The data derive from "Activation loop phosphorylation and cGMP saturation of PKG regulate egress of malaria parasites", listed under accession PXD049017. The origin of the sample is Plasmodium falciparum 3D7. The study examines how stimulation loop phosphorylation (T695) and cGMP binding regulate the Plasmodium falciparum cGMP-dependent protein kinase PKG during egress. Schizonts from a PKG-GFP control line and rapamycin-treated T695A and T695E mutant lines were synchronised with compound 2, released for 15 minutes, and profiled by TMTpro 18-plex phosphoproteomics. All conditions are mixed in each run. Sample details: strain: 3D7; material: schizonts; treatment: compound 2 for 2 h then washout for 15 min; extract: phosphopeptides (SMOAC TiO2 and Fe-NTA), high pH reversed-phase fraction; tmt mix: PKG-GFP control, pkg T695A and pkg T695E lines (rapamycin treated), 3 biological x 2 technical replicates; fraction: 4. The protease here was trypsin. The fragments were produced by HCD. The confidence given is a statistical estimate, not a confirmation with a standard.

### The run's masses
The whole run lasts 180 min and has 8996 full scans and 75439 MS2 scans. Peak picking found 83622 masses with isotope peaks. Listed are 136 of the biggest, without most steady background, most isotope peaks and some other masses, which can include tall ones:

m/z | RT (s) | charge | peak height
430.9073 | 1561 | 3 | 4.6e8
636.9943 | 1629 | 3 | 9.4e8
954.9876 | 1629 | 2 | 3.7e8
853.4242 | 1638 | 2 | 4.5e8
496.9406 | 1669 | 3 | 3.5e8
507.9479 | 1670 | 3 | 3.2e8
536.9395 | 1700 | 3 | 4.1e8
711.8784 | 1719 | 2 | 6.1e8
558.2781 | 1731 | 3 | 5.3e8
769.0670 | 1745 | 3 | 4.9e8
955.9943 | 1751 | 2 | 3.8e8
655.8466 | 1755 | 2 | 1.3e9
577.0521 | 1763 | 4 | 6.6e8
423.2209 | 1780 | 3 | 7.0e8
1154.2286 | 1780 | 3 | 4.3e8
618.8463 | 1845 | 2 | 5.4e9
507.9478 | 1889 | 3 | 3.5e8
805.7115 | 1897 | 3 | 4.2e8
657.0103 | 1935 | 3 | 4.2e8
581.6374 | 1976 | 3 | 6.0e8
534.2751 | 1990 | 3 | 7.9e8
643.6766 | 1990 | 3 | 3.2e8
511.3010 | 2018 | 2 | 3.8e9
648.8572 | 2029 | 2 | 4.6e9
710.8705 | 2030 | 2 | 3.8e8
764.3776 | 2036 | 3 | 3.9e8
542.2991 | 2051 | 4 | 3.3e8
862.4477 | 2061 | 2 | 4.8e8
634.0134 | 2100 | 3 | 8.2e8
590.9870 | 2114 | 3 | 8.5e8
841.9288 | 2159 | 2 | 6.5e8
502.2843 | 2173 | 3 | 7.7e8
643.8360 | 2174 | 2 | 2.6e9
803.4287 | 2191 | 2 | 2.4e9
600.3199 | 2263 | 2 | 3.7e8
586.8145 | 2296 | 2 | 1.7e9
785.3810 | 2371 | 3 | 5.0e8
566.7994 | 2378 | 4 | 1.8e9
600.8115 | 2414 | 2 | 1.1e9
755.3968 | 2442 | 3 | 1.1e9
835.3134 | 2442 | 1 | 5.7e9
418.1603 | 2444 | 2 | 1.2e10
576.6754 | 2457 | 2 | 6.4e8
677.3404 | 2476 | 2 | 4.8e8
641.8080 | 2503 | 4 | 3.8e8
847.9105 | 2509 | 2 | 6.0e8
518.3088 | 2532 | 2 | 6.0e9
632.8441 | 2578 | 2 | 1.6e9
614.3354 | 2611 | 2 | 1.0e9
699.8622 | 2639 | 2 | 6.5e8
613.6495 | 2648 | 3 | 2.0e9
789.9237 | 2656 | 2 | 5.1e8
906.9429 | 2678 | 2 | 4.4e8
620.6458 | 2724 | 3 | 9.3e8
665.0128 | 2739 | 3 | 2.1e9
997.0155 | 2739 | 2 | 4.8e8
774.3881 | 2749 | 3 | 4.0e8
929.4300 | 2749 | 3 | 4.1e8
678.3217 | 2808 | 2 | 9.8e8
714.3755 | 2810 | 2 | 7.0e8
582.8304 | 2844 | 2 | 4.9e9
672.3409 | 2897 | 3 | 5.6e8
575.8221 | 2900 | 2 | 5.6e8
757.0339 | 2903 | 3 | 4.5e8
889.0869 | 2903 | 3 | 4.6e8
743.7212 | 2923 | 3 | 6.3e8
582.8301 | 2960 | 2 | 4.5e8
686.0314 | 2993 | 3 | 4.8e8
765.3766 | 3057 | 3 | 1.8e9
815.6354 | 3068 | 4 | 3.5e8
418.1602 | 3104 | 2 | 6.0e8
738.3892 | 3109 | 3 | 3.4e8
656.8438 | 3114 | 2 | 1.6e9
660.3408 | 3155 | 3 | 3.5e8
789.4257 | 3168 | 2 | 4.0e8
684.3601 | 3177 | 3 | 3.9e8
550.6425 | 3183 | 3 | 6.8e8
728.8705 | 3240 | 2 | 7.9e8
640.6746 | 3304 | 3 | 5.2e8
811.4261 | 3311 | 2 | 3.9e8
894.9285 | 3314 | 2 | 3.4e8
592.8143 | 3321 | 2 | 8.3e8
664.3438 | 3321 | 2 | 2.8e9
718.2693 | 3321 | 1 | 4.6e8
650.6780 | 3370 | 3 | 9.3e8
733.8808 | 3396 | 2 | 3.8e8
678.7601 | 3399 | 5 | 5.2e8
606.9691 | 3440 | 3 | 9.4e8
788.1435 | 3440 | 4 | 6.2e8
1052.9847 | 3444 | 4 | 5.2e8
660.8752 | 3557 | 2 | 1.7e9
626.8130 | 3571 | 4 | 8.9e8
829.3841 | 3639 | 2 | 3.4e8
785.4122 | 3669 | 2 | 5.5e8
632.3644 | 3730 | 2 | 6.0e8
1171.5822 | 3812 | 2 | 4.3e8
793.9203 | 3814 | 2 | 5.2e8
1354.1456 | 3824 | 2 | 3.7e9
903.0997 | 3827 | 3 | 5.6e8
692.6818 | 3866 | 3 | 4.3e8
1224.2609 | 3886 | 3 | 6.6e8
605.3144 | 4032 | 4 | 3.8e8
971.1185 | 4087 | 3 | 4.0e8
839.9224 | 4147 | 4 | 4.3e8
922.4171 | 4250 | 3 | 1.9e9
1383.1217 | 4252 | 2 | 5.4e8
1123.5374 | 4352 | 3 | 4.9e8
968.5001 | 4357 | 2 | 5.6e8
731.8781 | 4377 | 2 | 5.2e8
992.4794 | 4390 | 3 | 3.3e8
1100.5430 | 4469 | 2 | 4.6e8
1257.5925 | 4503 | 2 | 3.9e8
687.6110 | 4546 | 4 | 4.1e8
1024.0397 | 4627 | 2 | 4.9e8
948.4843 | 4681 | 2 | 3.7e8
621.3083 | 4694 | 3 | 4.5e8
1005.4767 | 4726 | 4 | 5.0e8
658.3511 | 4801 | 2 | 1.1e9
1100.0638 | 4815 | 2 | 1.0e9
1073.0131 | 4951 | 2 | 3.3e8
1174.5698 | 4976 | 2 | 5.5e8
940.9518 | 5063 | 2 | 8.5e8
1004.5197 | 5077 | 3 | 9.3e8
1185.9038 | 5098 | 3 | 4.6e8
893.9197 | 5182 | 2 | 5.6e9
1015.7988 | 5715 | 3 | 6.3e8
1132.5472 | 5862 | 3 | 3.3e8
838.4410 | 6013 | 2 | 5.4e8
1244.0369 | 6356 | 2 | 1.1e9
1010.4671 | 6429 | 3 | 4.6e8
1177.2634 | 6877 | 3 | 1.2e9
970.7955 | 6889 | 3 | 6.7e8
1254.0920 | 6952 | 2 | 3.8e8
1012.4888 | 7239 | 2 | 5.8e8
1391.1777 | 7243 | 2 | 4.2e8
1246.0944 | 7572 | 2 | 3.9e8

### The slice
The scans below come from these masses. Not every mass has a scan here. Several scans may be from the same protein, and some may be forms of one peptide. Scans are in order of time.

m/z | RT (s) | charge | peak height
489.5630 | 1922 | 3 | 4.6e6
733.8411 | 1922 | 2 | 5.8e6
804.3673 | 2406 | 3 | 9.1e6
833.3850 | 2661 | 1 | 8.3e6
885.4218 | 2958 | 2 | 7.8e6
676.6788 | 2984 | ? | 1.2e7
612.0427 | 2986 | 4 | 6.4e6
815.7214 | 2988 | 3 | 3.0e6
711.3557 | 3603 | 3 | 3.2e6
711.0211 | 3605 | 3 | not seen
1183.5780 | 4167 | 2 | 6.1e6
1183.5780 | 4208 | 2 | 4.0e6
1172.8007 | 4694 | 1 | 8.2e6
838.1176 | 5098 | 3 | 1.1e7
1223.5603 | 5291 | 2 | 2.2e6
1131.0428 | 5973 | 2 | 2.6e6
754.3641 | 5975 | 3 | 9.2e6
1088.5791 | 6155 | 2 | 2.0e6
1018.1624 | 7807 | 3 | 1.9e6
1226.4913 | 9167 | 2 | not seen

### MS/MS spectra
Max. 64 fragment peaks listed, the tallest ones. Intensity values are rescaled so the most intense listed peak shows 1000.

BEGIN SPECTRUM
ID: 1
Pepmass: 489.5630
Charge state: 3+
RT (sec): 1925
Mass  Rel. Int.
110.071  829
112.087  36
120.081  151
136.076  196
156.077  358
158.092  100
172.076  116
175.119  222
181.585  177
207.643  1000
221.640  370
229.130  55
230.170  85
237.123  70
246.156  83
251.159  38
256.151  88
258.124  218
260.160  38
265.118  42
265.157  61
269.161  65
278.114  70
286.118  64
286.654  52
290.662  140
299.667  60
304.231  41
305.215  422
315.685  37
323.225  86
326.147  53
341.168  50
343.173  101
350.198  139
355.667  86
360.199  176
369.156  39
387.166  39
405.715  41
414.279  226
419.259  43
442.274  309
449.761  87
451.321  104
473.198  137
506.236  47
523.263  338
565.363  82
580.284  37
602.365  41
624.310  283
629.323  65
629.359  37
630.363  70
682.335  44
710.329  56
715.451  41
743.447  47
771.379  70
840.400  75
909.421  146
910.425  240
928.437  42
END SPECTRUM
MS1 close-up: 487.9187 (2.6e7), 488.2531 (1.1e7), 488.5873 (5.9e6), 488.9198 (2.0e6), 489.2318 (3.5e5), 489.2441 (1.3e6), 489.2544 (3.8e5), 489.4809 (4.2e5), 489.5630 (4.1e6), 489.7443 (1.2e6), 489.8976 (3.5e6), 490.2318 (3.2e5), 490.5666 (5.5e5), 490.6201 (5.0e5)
Annotation:
110.07 imm(H)
112.09 imm(R-NH3)
120.08 imm(F)
136.08 imm(Y)
158.09 y1-NH3
175.12 y1
221.64 b1²⁺
229.13 y2-NH3
237.12 internal TY-CO
246.16 y2
256.15 b2-H2O²⁺
265.12 internal TY
265.16 b2²⁺
278.11 internal YN
299.67 b3-H3PO4²⁺
305.22 cleaved tag
343.17 y3-NH3
360.20 y3
414.28 a1
442.27 b1
506.24 y4-NH3
523.26 y4
624.31 y5
771.38 y6
840.40 y7-H3PO4
Top candidate: (tmtpro)-HSS(ph)FTYNAR
Probability correct: 0.80
Could also be: (tmtpro)-HS(ph)SFTYNAR - 0.20
The peaks do not settle the modification site.
From: Serine/threonine protein kinase, putative (PF3D7_1356800, Q8IDD4)

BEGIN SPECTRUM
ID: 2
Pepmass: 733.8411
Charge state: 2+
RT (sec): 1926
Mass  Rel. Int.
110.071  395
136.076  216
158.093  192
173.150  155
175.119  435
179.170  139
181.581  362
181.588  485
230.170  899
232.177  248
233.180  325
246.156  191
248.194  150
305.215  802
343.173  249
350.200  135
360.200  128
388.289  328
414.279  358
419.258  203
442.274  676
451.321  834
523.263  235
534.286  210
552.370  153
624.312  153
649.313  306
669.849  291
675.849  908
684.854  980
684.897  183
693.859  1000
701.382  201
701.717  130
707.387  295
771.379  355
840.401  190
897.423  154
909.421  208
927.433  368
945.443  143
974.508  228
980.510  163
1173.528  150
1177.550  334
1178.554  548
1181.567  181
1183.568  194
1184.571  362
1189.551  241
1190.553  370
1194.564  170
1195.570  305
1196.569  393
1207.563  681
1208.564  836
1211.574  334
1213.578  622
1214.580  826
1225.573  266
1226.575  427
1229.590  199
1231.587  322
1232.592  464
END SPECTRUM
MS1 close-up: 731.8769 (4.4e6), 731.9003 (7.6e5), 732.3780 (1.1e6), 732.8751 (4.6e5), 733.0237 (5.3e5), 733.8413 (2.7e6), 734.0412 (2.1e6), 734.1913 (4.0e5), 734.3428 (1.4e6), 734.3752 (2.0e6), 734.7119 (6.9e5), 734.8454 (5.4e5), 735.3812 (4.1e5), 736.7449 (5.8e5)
Annotation:
110.07 imm(H)
136.08 imm(Y)
158.09 y1-NH3
175.12 y1
246.16 y2
305.22 cleaved tag
343.17 y3-NH3
360.20 y3
414.28 a1
442.27 b1
523.26 y4
624.31 y5
684.85 p-H3PO4²⁺
771.38 y6
840.40 y7-H3PO4
927.43 y8-H3PO4
Top candidate: (tmtpro)-HSS(ph)FTYNAR
Probability correct: 0.95
From: Serine/threonine protein kinase, putative (PF3D7_1356800, Q8IDD4)

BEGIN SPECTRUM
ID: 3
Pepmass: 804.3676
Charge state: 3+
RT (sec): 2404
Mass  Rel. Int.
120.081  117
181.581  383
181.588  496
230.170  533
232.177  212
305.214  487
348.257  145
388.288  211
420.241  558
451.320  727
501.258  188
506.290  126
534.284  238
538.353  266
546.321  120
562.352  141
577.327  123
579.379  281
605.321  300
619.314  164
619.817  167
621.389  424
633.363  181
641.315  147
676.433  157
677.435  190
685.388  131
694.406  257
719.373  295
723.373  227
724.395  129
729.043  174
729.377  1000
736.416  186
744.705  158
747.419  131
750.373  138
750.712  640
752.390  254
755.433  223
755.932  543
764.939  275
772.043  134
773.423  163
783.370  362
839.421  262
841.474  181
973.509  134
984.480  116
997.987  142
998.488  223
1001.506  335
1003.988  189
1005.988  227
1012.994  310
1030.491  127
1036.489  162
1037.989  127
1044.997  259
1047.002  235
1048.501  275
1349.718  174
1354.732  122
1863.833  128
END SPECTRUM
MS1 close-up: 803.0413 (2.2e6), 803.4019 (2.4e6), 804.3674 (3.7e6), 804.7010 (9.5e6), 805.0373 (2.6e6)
Annotation:
120.08 imm(F)
305.21 cleaved tag
420.24 b1
451.32 y1
506.29 a2
534.28 b2
538.35 y2
577.33 a3
605.32 b3
621.39 y3-CH4SO
685.39 y3
724.40 a4
736.42 y4-CH4SO
752.39 b4
839.42 b5
1030.49 y6-H2O
1048.50 y6
Top candidate: (tmtpro)-DNAFSS(ph)SNRM(ox)TDM(ox)SK(tmtpro)
Probability correct: 0.50
Could also be: (tmtpro)-DNAFSSS(ph)NRM(ox)TDM(ox)SK(tmtpro) - 0.35; (tmtpro)-DNAFSSSNRM(ox)T(ph)DM(ox)SK(tmtpro) - 0.10
The peaks do not settle the modification site.
From: Serine/threonine protein kinase, putative (PF3D7_1356800, Q8IDD4)

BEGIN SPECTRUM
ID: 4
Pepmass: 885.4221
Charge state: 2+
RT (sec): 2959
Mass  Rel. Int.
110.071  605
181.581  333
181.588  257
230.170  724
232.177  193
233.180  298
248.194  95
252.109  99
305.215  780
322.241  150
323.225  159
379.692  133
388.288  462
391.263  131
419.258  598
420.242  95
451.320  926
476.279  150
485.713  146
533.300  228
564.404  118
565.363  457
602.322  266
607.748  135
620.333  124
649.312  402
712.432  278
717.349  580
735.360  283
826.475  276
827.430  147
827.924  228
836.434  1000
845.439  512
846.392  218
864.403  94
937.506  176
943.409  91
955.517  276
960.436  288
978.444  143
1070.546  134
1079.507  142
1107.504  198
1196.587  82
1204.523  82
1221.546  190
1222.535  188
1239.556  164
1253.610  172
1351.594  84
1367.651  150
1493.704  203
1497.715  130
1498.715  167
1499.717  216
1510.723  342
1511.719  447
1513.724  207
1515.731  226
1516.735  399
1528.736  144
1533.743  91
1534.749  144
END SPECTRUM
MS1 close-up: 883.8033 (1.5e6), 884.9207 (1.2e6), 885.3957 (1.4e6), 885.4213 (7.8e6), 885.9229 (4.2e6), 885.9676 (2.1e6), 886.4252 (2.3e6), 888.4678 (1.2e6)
Annotation:
305.22 cleaved tag
391.26 a1
419.26 b1
451.32 y1
476.28 b2
533.30 b3
565.36 y2
602.32 b4-H3PO4
712.43 y3
717.35 b5-H3PO4
826.48 y4
836.43 p-H3PO4²⁺
846.39 b6-H3PO4
937.51 y5-H2O
955.52 y5
960.44 b7-H3PO4
1070.55 y6
1107.50 b8-H3PO4
1196.59 y8-H3PO4
1221.55 b9-H3PO4
1253.61 y9-H3PO4
1351.59 y9
Top candidate: (tmtpro)-NGGS(ph)DENFNK(tmtpro)
Probability correct: 0.99
From: Serine/threonine protein kinase, putative (PF3D7_1356800, Q8IDD4)

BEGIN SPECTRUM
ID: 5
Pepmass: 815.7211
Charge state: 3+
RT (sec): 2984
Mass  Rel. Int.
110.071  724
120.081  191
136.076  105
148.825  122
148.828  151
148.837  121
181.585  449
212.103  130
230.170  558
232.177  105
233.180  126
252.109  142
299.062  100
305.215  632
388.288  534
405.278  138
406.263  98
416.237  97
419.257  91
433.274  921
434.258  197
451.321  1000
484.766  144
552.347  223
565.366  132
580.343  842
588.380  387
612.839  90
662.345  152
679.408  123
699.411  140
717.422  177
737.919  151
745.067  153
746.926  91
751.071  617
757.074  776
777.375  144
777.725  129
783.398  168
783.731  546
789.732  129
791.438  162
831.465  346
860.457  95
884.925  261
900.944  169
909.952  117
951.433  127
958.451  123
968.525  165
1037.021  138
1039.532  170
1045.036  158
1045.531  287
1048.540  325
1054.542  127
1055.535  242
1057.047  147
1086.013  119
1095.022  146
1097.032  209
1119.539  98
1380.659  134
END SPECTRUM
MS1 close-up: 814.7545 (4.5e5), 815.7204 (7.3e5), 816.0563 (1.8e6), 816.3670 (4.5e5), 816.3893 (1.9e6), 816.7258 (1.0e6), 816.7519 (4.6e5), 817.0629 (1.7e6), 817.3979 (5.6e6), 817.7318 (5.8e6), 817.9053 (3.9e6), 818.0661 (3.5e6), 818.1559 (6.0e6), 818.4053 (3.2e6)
Annotation:
110.07 imm(H)
120.08 imm(F)
305.22 cleaved tag
405.28 a1
416.24 y4²⁺
433.27 b1
451.32 y1
484.77 y5²⁺
552.35 a2
580.34 b2
588.38 y2
699.41 y3-H2O
717.42 y3
791.44 b4
831.47 y4
860.46 b5-H3PO4
968.53 y5
Top candidate: (tmtpro)-QFPNS(ph)EENFHNEHK(tmtpro)
Probability correct: 0.99
From: Serine/threonine protein kinase, putative (PF3D7_1356800, Q8IDD4)

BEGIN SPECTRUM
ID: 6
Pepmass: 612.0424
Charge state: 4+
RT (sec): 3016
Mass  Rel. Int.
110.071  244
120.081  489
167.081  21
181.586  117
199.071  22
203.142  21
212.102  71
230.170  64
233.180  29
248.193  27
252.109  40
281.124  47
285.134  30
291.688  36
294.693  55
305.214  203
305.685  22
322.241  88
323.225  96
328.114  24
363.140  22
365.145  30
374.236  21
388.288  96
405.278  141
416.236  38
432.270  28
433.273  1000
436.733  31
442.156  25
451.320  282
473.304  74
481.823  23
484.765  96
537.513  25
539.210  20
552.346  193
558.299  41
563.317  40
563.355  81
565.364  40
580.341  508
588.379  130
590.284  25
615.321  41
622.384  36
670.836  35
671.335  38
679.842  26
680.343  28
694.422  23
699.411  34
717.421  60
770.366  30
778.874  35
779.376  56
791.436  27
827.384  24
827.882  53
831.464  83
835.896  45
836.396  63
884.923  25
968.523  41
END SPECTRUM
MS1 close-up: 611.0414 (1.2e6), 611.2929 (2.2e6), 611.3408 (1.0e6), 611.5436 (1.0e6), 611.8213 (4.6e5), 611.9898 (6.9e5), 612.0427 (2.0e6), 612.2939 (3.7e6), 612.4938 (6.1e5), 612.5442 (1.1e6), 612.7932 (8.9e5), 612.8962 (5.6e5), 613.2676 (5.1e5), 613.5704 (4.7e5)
Same neutral mass as scan 5, at another charge. Recurring here: that scan's b4, y1, y2, y3, y4, y4²⁺, y5 and y5²⁺.
Annotation:
110.07 imm(H)
120.08 imm(F)
212.10 internal PN
252.11 internal HN
285.13 internal FH
294.69 y2²⁺
305.21 cleaved tag
405.28 a1
416.24 y4²⁺
433.27 b1
451.32 y1
484.77 y5²⁺
552.35 a2
558.30 y6²⁺
563.32 b2-NH3
580.34 b2
588.38 y2
615.32 y7²⁺
670.84 y8-H2O²⁺
671.34 y8-NH3²⁺
679.84 y8²⁺
680.34 y8²⁺ isotope
699.41 y3-H2O
717.42 y3
778.87 y10-H3PO4²⁺
779.38 y10-H3PO4²⁺ isotope
791.44 b4
831.46 y4
835.90 y11-H3PO4²⁺
836.40 y11-H3PO4²⁺ isotope
968.52 y5
Top candidate: (tmtpro)-QFPNS(ph)EENFHNEHK(tmtpro)
Probability correct: 0.99
From: Serine/threonine protein kinase, putative (PF3D7_1356800, Q8IDD4)

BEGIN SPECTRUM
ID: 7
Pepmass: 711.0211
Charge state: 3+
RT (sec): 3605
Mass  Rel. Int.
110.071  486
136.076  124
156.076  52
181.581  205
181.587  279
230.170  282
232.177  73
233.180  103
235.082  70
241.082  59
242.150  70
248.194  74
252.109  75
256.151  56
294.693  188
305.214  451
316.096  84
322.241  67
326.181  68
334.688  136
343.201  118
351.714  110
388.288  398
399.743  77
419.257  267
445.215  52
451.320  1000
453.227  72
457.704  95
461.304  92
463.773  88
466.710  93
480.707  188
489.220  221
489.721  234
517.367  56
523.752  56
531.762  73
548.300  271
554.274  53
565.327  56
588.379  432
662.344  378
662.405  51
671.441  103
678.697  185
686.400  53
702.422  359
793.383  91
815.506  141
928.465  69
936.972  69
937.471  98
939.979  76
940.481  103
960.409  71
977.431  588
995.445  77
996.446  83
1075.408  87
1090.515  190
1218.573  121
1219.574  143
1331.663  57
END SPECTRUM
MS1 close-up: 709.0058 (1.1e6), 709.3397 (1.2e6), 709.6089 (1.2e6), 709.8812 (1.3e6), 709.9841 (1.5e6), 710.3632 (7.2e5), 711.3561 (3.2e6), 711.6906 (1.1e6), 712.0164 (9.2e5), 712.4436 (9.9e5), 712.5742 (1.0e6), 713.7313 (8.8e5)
Annotation:
110.07 imm(H)
242.15 internal IQ
252.11 internal NH
294.69 y2²⁺
305.21 cleaved tag
343.20 y3-NH3²⁺
351.71 y3²⁺
399.74 y4-NH3²⁺
419.26 b1
451.32 y1
463.77 y5-NH3²⁺
548.30 b2
588.38 y2
662.34 b3
702.42 y3
793.38 b4
815.51 y4
977.43 b6-H3PO4
1075.41 b6
1090.52 b7-H3PO4
1218.57 b8-H3PO4
1219.57 b8-H3PO4 isotope
1331.66 b9-H3PO4
Top candidate: (tmtpro)-NENMS(ph)DIQINHK(tmtpro)
Probability correct: 0.99
From: Serine/threonine protein kinase, putative (PF3D7_1356800, Q8IDD4)

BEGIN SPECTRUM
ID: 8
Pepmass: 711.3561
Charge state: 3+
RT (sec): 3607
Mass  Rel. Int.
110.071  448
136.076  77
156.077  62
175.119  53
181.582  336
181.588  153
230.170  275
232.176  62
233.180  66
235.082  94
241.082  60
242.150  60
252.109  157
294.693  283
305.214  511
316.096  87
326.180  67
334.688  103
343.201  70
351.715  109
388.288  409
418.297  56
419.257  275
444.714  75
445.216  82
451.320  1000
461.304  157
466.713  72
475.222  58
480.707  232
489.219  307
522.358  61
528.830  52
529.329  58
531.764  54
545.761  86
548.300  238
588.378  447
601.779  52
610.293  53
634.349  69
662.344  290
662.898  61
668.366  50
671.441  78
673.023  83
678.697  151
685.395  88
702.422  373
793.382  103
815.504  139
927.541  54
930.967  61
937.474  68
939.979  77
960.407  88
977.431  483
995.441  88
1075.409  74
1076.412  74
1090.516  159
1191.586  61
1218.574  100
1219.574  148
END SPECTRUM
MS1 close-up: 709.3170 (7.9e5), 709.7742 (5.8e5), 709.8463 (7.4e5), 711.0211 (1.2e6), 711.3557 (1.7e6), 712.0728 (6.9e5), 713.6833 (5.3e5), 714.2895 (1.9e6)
Annotation:
110.07 imm(H)
242.15 internal IQ
252.11 internal NH
294.69 y2²⁺
305.21 cleaved tag
343.20 y3-NH3²⁺
351.72 y3²⁺
419.26 b1
451.32 y1
528.83 y6²⁺
529.33 y6²⁺ isotope
548.30 b2
588.38 y2
634.35 a3
662.34 b3
685.40 y3-NH3
702.42 y3
793.38 b4
815.50 y4
977.43 b6-H3PO4
1075.41 b6
1076.41 b6 isotope
1090.52 b7-H3PO4
1218.57 b8-H3PO4
1219.57 b8-H3PO4 isotope
Top candidate: (tmtpro)-NENMS(ph)DIQINHK(tmtpro) as its M+1 isotope
Probability correct: 0.99
From: Serine/threonine protein kinase, putative (PF3D7_1356800, Q8IDD4)

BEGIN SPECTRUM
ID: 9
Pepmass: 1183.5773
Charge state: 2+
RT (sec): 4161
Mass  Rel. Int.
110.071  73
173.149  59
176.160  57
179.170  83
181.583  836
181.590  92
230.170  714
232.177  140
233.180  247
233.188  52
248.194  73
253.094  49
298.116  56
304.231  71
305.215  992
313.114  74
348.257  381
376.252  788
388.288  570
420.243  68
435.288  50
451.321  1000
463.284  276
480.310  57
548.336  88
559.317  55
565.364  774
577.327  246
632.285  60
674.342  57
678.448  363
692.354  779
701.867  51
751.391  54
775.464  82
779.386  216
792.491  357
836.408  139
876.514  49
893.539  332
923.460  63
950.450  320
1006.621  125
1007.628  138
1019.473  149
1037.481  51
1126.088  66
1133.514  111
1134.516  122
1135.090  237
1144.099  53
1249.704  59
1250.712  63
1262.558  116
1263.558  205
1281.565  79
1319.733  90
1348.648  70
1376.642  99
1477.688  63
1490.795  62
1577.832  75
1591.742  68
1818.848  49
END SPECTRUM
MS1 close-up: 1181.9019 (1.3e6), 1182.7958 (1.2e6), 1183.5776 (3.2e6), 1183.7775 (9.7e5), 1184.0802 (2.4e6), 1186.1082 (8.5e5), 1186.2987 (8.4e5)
Annotation:
305.22 cleaved tag
348.26 a1
376.25 b1
435.29 a2
451.32 y1
463.28 b2
548.34 y2-NH3
559.32 b3-H2O
565.36 y2
577.33 b3
674.34 b4-H2O
678.45 y3
692.35 b4
751.39 a5
775.46 y4-NH3
779.39 b5
792.49 y4
836.41 b6
876.51 y5-NH3
893.54 y5
950.45 b7
1006.62 y6
1007.63 y6 isotope
1019.47 b8-H3PO4
1133.51 b9-H3PO4
1134.52 b9-H3PO4 isotope
1249.70 y8
1250.71 y8 isotope
1262.56 b10-H3PO4
Top candidate: (tmtpro)-ASNDSGNS(ph)NELTNLNK(tmtpro)
Probability correct: 0.99
From: Serine/threonine protein kinase, putative (PF3D7_1356800, Q8IDD4)

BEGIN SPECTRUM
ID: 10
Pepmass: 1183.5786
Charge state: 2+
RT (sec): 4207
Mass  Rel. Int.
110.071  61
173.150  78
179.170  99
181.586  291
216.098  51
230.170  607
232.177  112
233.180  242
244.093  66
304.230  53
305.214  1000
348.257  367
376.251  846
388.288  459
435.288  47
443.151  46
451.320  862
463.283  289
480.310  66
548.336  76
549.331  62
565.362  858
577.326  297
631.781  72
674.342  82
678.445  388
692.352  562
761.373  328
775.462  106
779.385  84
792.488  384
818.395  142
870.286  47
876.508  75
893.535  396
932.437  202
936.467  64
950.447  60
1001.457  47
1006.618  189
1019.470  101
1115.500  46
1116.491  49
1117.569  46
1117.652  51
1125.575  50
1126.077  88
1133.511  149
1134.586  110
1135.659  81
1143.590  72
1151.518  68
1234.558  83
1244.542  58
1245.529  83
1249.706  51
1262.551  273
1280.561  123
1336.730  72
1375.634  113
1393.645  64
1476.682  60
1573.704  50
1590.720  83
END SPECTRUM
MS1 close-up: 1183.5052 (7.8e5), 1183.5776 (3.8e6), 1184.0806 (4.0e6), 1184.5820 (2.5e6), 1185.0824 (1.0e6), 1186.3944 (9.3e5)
Same precursor as scan 9. Recurring here: scan 9's b7, y1, y2, y3, y4, y5, y6 and y8.
Annotation:
216.10 internal TN
244.09 internal NE
305.21 cleaved tag
348.26 a1
376.25 b1
435.29 a2
451.32 y1
463.28 b2
548.34 y2-NH3
549.33 a3
565.36 y2
577.33 b3
674.34 b4-H2O
678.45 y3
692.35 b4
761.37 b5-H2O
775.46 y4-NH3
779.39 b5
792.49 y4
818.40 b6-H2O
876.51 y5-NH3
893.54 y5
932.44 b7-H2O
950.45 b7
1006.62 y6
1019.47 b8-H3PO4
1117.65 y7-H2O
1133.51 b9-H3PO4
1134.59 p-H3PO4²⁺
1135.66 y7
1249.71 y8
1262.55 b10-H3PO4
1375.63 b11-H3PO4
1476.68 b12-H3PO4
1590.72 b13-H3PO4
Top candidate: (tmtpro)-ASNDSGNS(ph)NELTNLNK(tmtpro)
Probability correct: 0.65
Could also be: (tmtpro)-ASNDS(ph)GNSNELTNLNK(tmtpro) - 0.30
The peaks do not settle the modification site.
From: Serine/threonine protein kinase, putative (PF3D7_1356800, Q8IDD4)

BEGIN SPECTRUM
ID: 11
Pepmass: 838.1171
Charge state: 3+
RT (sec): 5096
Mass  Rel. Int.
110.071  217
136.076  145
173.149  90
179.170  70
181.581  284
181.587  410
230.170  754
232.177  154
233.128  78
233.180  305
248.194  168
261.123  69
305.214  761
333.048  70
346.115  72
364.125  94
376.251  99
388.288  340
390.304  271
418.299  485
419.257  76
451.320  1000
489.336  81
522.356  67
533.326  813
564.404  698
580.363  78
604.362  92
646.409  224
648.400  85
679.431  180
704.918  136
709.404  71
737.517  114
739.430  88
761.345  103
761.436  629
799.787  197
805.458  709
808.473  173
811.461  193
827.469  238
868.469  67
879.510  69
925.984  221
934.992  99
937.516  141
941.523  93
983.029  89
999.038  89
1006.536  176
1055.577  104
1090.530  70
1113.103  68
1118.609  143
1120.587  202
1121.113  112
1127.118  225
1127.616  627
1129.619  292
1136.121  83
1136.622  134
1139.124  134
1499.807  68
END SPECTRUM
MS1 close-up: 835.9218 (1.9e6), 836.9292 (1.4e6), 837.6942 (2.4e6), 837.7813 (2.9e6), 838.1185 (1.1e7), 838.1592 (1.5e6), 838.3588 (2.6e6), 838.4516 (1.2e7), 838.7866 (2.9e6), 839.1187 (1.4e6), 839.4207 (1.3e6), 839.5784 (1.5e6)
Annotation:
305.21 cleaved tag
390.30 a1
418.30 b1
451.32 y1
533.33 b2
564.40 y2
646.41 b3
648.40 internal TK(tmtpro)N
679.43 y3
704.92 b7²⁺
739.43 b8-H3PO4²⁺
761.44 b4
805.46 p-H3PO4³⁺
808.47 y4
827.47 y9-H3PO4²⁺
868.47 b10-H3PO4²⁺
925.98 b11-H3PO4²⁺
937.52 y5
941.52 y11-H3PO4²⁺
999.04 y12-H3PO4²⁺
1006.54 y6-H3PO4
1120.59 y7-H3PO4
Top candidate: (tmtpro)-IDIDTK(tmtpro)NS(ph)EEDLK(tmtpro)
Probability correct: 0.99
From: Serine/threonine protein kinase, putative (PF3D7_1356800, Q8IDD4)

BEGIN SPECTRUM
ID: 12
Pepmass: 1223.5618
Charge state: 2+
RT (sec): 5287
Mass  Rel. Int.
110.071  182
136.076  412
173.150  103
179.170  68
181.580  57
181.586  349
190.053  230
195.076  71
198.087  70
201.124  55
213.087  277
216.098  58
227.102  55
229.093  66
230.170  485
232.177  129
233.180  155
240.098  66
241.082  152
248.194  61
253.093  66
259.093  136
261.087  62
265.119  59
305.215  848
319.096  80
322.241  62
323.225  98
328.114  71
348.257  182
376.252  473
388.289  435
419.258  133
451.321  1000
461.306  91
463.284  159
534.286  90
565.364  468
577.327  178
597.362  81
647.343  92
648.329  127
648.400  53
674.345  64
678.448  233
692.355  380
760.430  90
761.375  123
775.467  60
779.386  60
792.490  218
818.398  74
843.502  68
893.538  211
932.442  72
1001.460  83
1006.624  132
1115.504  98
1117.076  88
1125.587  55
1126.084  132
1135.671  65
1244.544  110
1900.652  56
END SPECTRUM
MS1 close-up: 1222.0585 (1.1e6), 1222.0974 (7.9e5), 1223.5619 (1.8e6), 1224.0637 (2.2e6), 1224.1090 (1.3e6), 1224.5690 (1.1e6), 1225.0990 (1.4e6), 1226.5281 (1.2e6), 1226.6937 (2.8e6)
Relative to scan 9, the neutral mass is about 79.97 Da heavier. Shared peaks include scan 9's b3, b4, y1, y2, y3, y4, y5 and y6.
Annotation:
305.22 cleaved tag
348.26 a1
376.25 b1
451.32 y1
463.28 b2
565.36 y2
577.33 b3
674.35 b4-H2O
678.45 y3
692.36 b4
761.38 b5-H3PO4
775.47 y4-NH3
792.49 y4
818.40 b6-H3PO4
893.54 y5
932.44 b7-H3PO4
1006.62 y6
1135.67 y7
Top candidate: (tmtpro)-ASNDS(ph)GNS(ph)NELTNLNK(tmtpro)
Probability correct: 0.99
From: Serine/threonine protein kinase, putative (PF3D7_1356800, Q8IDD4)

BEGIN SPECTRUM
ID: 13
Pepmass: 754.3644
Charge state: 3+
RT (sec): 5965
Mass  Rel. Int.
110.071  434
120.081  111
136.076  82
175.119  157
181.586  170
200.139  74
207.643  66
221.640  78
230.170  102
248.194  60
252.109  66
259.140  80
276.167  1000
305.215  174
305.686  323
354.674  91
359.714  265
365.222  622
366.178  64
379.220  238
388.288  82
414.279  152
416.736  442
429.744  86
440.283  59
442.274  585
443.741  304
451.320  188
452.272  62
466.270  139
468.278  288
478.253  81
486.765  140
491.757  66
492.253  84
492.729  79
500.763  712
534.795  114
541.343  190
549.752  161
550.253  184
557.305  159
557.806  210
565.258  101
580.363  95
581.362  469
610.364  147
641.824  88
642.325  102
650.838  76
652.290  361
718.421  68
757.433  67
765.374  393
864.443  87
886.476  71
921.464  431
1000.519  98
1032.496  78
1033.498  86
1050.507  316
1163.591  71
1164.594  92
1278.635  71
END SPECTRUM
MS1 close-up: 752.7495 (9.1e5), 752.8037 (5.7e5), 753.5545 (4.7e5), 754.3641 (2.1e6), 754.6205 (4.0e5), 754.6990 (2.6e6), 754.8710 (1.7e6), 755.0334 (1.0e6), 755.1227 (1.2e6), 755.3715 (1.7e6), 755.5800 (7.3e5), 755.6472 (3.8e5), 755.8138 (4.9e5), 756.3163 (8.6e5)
Annotation:
110.07 imm(H)
120.08 imm(F)
175.12 y1
221.64 b1²⁺
259.14 y2-NH3
276.17 y2
305.22 cleaved tag
305.69 b3-H3PO4²⁺
354.67 b3²⁺
379.22 b4-H3PO4²⁺
414.28 a1
442.27 b1
443.74 b5-H3PO4²⁺
492.73 b5²⁺
500.76 b6-H3PO4²⁺
541.34 b2
549.75 b6²⁺
550.25 b6²⁺ isotope
557.31 b7-H3PO4²⁺
557.81 b7-H3PO4²⁺ isotope
565.26 y5
610.36 b3-H3PO4
652.29 y6
757.43 b4-H3PO4
765.37 y7
864.44 y8
886.48 b5-H3PO4
921.46 y9
1000.52 b6-H3PO4
1032.50 y10-H2O
1033.50 y10-H2O isotope
1050.51 y10
1163.59 y11
1164.59 y11 isotope
Top candidate: (tmtpro)-HVS(ph)FENLEGVISSSDTR
Probability correct: 0.99
From: Serine/threonine protein kinase, putative (PF3D7_1356800, Q8IDD4)

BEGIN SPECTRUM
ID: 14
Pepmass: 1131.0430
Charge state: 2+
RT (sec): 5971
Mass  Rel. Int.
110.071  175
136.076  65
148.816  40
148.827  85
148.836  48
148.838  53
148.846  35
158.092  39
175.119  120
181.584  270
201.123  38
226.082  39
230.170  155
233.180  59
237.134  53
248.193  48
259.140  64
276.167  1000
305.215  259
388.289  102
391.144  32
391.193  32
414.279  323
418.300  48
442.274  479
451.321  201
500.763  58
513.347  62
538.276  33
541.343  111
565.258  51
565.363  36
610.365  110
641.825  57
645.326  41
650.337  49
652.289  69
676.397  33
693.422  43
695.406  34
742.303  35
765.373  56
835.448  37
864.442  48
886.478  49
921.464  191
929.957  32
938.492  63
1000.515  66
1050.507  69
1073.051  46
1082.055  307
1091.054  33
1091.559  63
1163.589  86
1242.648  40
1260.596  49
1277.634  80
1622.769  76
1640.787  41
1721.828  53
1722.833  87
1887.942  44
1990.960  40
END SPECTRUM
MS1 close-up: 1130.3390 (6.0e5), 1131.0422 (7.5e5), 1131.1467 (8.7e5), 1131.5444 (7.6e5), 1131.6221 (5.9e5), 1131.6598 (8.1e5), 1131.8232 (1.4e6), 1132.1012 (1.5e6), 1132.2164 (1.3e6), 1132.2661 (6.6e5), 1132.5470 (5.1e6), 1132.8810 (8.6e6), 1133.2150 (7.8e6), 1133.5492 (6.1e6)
The same neutral mass as scan 13, in a different charge state and at about the same time. The peaks in common include that scan's y2, y5, y6, y7, y8, y9, y10 and y11.
Annotation:
110.07 imm(H)
158.09 y1-NH3
175.12 y1
201.12 internal IS
259.14 y2-NH3
276.17 y2
305.22 cleaved tag
391.14 internal SSDT
391.19 y3
414.28 a1
442.27 b1
513.35 a2
541.34 b2
565.26 y5
610.37 b3-H3PO4
650.34 b9-H3PO4²⁺
652.29 y6
765.37 y7
864.44 y8
886.48 b5-H3PO4
921.46 y9
1000.52 b6-H3PO4
1050.51 y10
1082.06 p-H3PO4²⁺
1163.59 y11
1242.65 b8-H3PO4
1260.60 y12-NH3
1277.63 y12
1622.77 y15-H3PO4
1721.83 y16-H3PO4
1722.83 y16-H3PO4 isotope
1887.94 b15-H3PO4
Top candidate: (tmtpro)-HVS(ph)FENLEGVISSSDTR
Probability correct: 0.99
From: Serine/threonine protein kinase, putative (PF3D7_1356800, Q8IDD4)

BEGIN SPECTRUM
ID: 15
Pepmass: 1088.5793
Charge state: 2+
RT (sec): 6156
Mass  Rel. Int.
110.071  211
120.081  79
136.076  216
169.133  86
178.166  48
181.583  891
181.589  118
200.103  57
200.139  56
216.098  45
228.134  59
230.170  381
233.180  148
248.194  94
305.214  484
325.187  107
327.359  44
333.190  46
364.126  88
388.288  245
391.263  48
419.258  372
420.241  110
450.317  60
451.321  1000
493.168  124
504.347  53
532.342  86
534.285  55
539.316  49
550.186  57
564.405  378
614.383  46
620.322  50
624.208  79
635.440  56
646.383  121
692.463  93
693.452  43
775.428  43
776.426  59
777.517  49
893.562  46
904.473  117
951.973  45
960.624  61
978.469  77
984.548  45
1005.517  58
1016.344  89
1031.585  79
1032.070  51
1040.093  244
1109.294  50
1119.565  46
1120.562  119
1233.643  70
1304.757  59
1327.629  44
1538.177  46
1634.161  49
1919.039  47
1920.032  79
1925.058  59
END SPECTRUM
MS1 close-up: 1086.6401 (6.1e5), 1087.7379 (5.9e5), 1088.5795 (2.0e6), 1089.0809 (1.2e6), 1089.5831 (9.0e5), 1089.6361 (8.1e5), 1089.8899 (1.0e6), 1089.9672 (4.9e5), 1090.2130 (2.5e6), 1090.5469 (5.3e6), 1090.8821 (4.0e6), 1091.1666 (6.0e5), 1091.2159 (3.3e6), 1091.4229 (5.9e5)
Annotation:
305.21 cleaved tag
391.26 a1
419.26 b1
451.32 y1
504.35 a2
532.34 b2
564.41 y2
646.38 b3
775.43 b4
777.52 y4
904.47 b5
1005.52 b6
1119.57 b7
Top candidate: (tmtpro)-NLNEETNLS(ph)NVLK(tmtpro)
Probability correct: 0.99
From: Serine/threonine protein kinase, putative (PF3D7_1356800, Q8IDD4)

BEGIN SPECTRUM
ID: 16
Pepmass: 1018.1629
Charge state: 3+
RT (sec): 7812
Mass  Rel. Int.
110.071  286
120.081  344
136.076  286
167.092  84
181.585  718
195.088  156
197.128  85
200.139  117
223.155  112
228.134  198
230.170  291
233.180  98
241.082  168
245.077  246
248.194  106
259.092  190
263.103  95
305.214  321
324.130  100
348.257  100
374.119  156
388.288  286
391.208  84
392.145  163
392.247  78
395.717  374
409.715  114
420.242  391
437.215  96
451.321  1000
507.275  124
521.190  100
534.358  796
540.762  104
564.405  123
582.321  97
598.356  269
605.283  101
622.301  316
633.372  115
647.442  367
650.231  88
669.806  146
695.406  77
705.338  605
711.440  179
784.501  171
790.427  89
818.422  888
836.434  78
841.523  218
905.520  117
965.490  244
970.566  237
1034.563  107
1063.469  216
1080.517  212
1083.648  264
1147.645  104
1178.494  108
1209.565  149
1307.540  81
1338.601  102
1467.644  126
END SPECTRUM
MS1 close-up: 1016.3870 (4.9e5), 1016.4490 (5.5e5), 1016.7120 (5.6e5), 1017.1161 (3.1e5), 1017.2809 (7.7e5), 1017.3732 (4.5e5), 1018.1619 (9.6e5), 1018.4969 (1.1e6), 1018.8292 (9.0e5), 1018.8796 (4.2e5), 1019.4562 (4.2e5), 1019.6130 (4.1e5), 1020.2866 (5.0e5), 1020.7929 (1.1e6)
Annotation:
110.07 imm(H)
120.08 imm(F)
167.09 internal GH-CO
195.09 internal GH
200.14 internal LN-CO
228.13 internal LN
241.08 internal EE-H2O
245.08 internal DE
259.09 internal EE
263.10 internal FD
305.21 cleaved tag
324.13 internal EGH
374.12 internal DEE
392.15 internal FDE
392.25 a1
420.24 b1
437.22 internal IEGH
451.32 y1
507.28 b2
521.19 internal FDEE
534.36 y2-CH4SO
598.36 y2
622.30 b3
647.44 y3-CH4SO
705.34 b4-H3PO4
711.44 y3
784.50 y4-CH4SO
818.42 b5-H3PO4
841.52 y5-CH4SO
905.52 y5
965.49 b6-H3PO4
970.57 y6-CH4SO
1034.56 y6
1063.47 b6
1080.52 b7-H3PO4
1083.65 y7-CH4SO
1147.65 y7
1178.49 b7
1209.57 b8-H3PO4
1307.54 b8
1338.60 b9-H3PO4
1467.64 b10-H3PO4
Top candidate: (tmtpro)-DSDT(ph)IFDEEELNIIEGHIM(ox)K(tmtpro)
Probability correct: 0.99
From: Serine/threonine protein kinase, putative (PF3D7_1356800, Q8IDD4)

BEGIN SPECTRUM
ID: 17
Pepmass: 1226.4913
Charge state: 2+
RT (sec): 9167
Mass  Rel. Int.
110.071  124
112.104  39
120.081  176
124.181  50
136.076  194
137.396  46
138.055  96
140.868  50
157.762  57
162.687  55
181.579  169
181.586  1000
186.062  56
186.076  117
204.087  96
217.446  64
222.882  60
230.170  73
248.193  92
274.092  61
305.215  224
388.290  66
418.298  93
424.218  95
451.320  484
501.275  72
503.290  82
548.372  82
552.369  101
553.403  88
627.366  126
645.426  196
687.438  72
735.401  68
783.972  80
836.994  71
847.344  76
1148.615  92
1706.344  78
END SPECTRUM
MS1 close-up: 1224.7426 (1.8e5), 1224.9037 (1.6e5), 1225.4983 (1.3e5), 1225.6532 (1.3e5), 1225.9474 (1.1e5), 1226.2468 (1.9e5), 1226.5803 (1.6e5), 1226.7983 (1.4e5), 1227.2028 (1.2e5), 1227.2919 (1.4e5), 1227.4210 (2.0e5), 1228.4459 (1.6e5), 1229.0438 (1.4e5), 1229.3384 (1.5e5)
Annotation: none made
Top candidate: none found

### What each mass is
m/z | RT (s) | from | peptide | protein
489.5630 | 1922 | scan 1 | (tmtpro)-HSS(ph)FTYNAR (site uncertain) | Serine/threonine protein kinase, putative (Q8IDD4)
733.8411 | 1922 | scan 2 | (tmtpro)-HSS(ph)FTYNAR | Serine/threonine protein kinase, putative (Q8IDD4)
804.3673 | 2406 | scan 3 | (tmtpro)-DNAFSS(ph)SNRM(ox)TDM(ox)SK(tmtpro) (site uncertain) | Serine/threonine protein kinase, putative (Q8IDD4)
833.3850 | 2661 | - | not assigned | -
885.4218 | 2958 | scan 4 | (tmtpro)-NGGS(ph)DENFNK(tmtpro) | Serine/threonine protein kinase, putative (Q8IDD4)
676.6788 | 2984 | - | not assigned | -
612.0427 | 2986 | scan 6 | (tmtpro)-QFPNS(ph)EENFHNEHK(tmtpro) | Serine/threonine protein kinase, putative (Q8IDD4)
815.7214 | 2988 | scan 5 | (tmtpro)-QFPNS(ph)EENFHNEHK(tmtpro) | Serine/threonine protein kinase, putative (Q8IDD4)
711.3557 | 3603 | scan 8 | (tmtpro)-NENMS(ph)DIQINHK(tmtpro) as its M+1 isotope | Serine/threonine protein kinase, putative (Q8IDD4)
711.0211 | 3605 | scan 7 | (tmtpro)-NENMS(ph)DIQINHK(tmtpro) | Serine/threonine protein kinase, putative (Q8IDD4)
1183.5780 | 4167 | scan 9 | (tmtpro)-ASNDSGNS(ph)NELTNLNK(tmtpro) | Serine/threonine protein kinase, putative (Q8IDD4)
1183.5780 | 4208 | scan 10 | (tmtpro)-ASNDSGNS(ph)NELTNLNK(tmtpro) (site uncertain) | Serine/threonine protein kinase, putative (Q8IDD4)
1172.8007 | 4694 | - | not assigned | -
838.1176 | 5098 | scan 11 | (tmtpro)-IDIDTK(tmtpro)NS(ph)EEDLK(tmtpro) | Serine/threonine protein kinase, putative (Q8IDD4)
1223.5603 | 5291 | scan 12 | (tmtpro)-ASNDS(ph)GNS(ph)NELTNLNK(tmtpro) | Serine/threonine protein kinase, putative (Q8IDD4)
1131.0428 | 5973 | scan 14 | (tmtpro)-HVS(ph)FENLEGVISSSDTR | Serine/threonine protein kinase, putative (Q8IDD4)
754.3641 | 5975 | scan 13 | (tmtpro)-HVS(ph)FENLEGVISSSDTR | Serine/threonine protein kinase, putative (Q8IDD4)
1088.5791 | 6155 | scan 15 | (tmtpro)-NLNEETNLS(ph)NVLK(tmtpro) | Serine/threonine protein kinase, putative (Q8IDD4)
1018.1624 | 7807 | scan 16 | (tmtpro)-DSDT(ph)IFDEEELNIIEGHIM(ox)K(tmtpro) | Serine/threonine protein kinase, putative (Q8IDD4)
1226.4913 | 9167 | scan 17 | not assigned | -

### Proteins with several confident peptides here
- Scans 1, 2, 3, 4, 5, 6, 7, 8, 9, 10, 11, 12, 13, 14, 15 and 16: 10 peptides of Serine/threonine protein kinase, putative (PF3D7_1356800, Q8IDD4). These scans cover residues 682-695, 765-780, 939-951, 1022-1036, 1944-1956, 2283-2292, 2642-2653, 2703-2711 and 3696-3732 of its 4044 residues.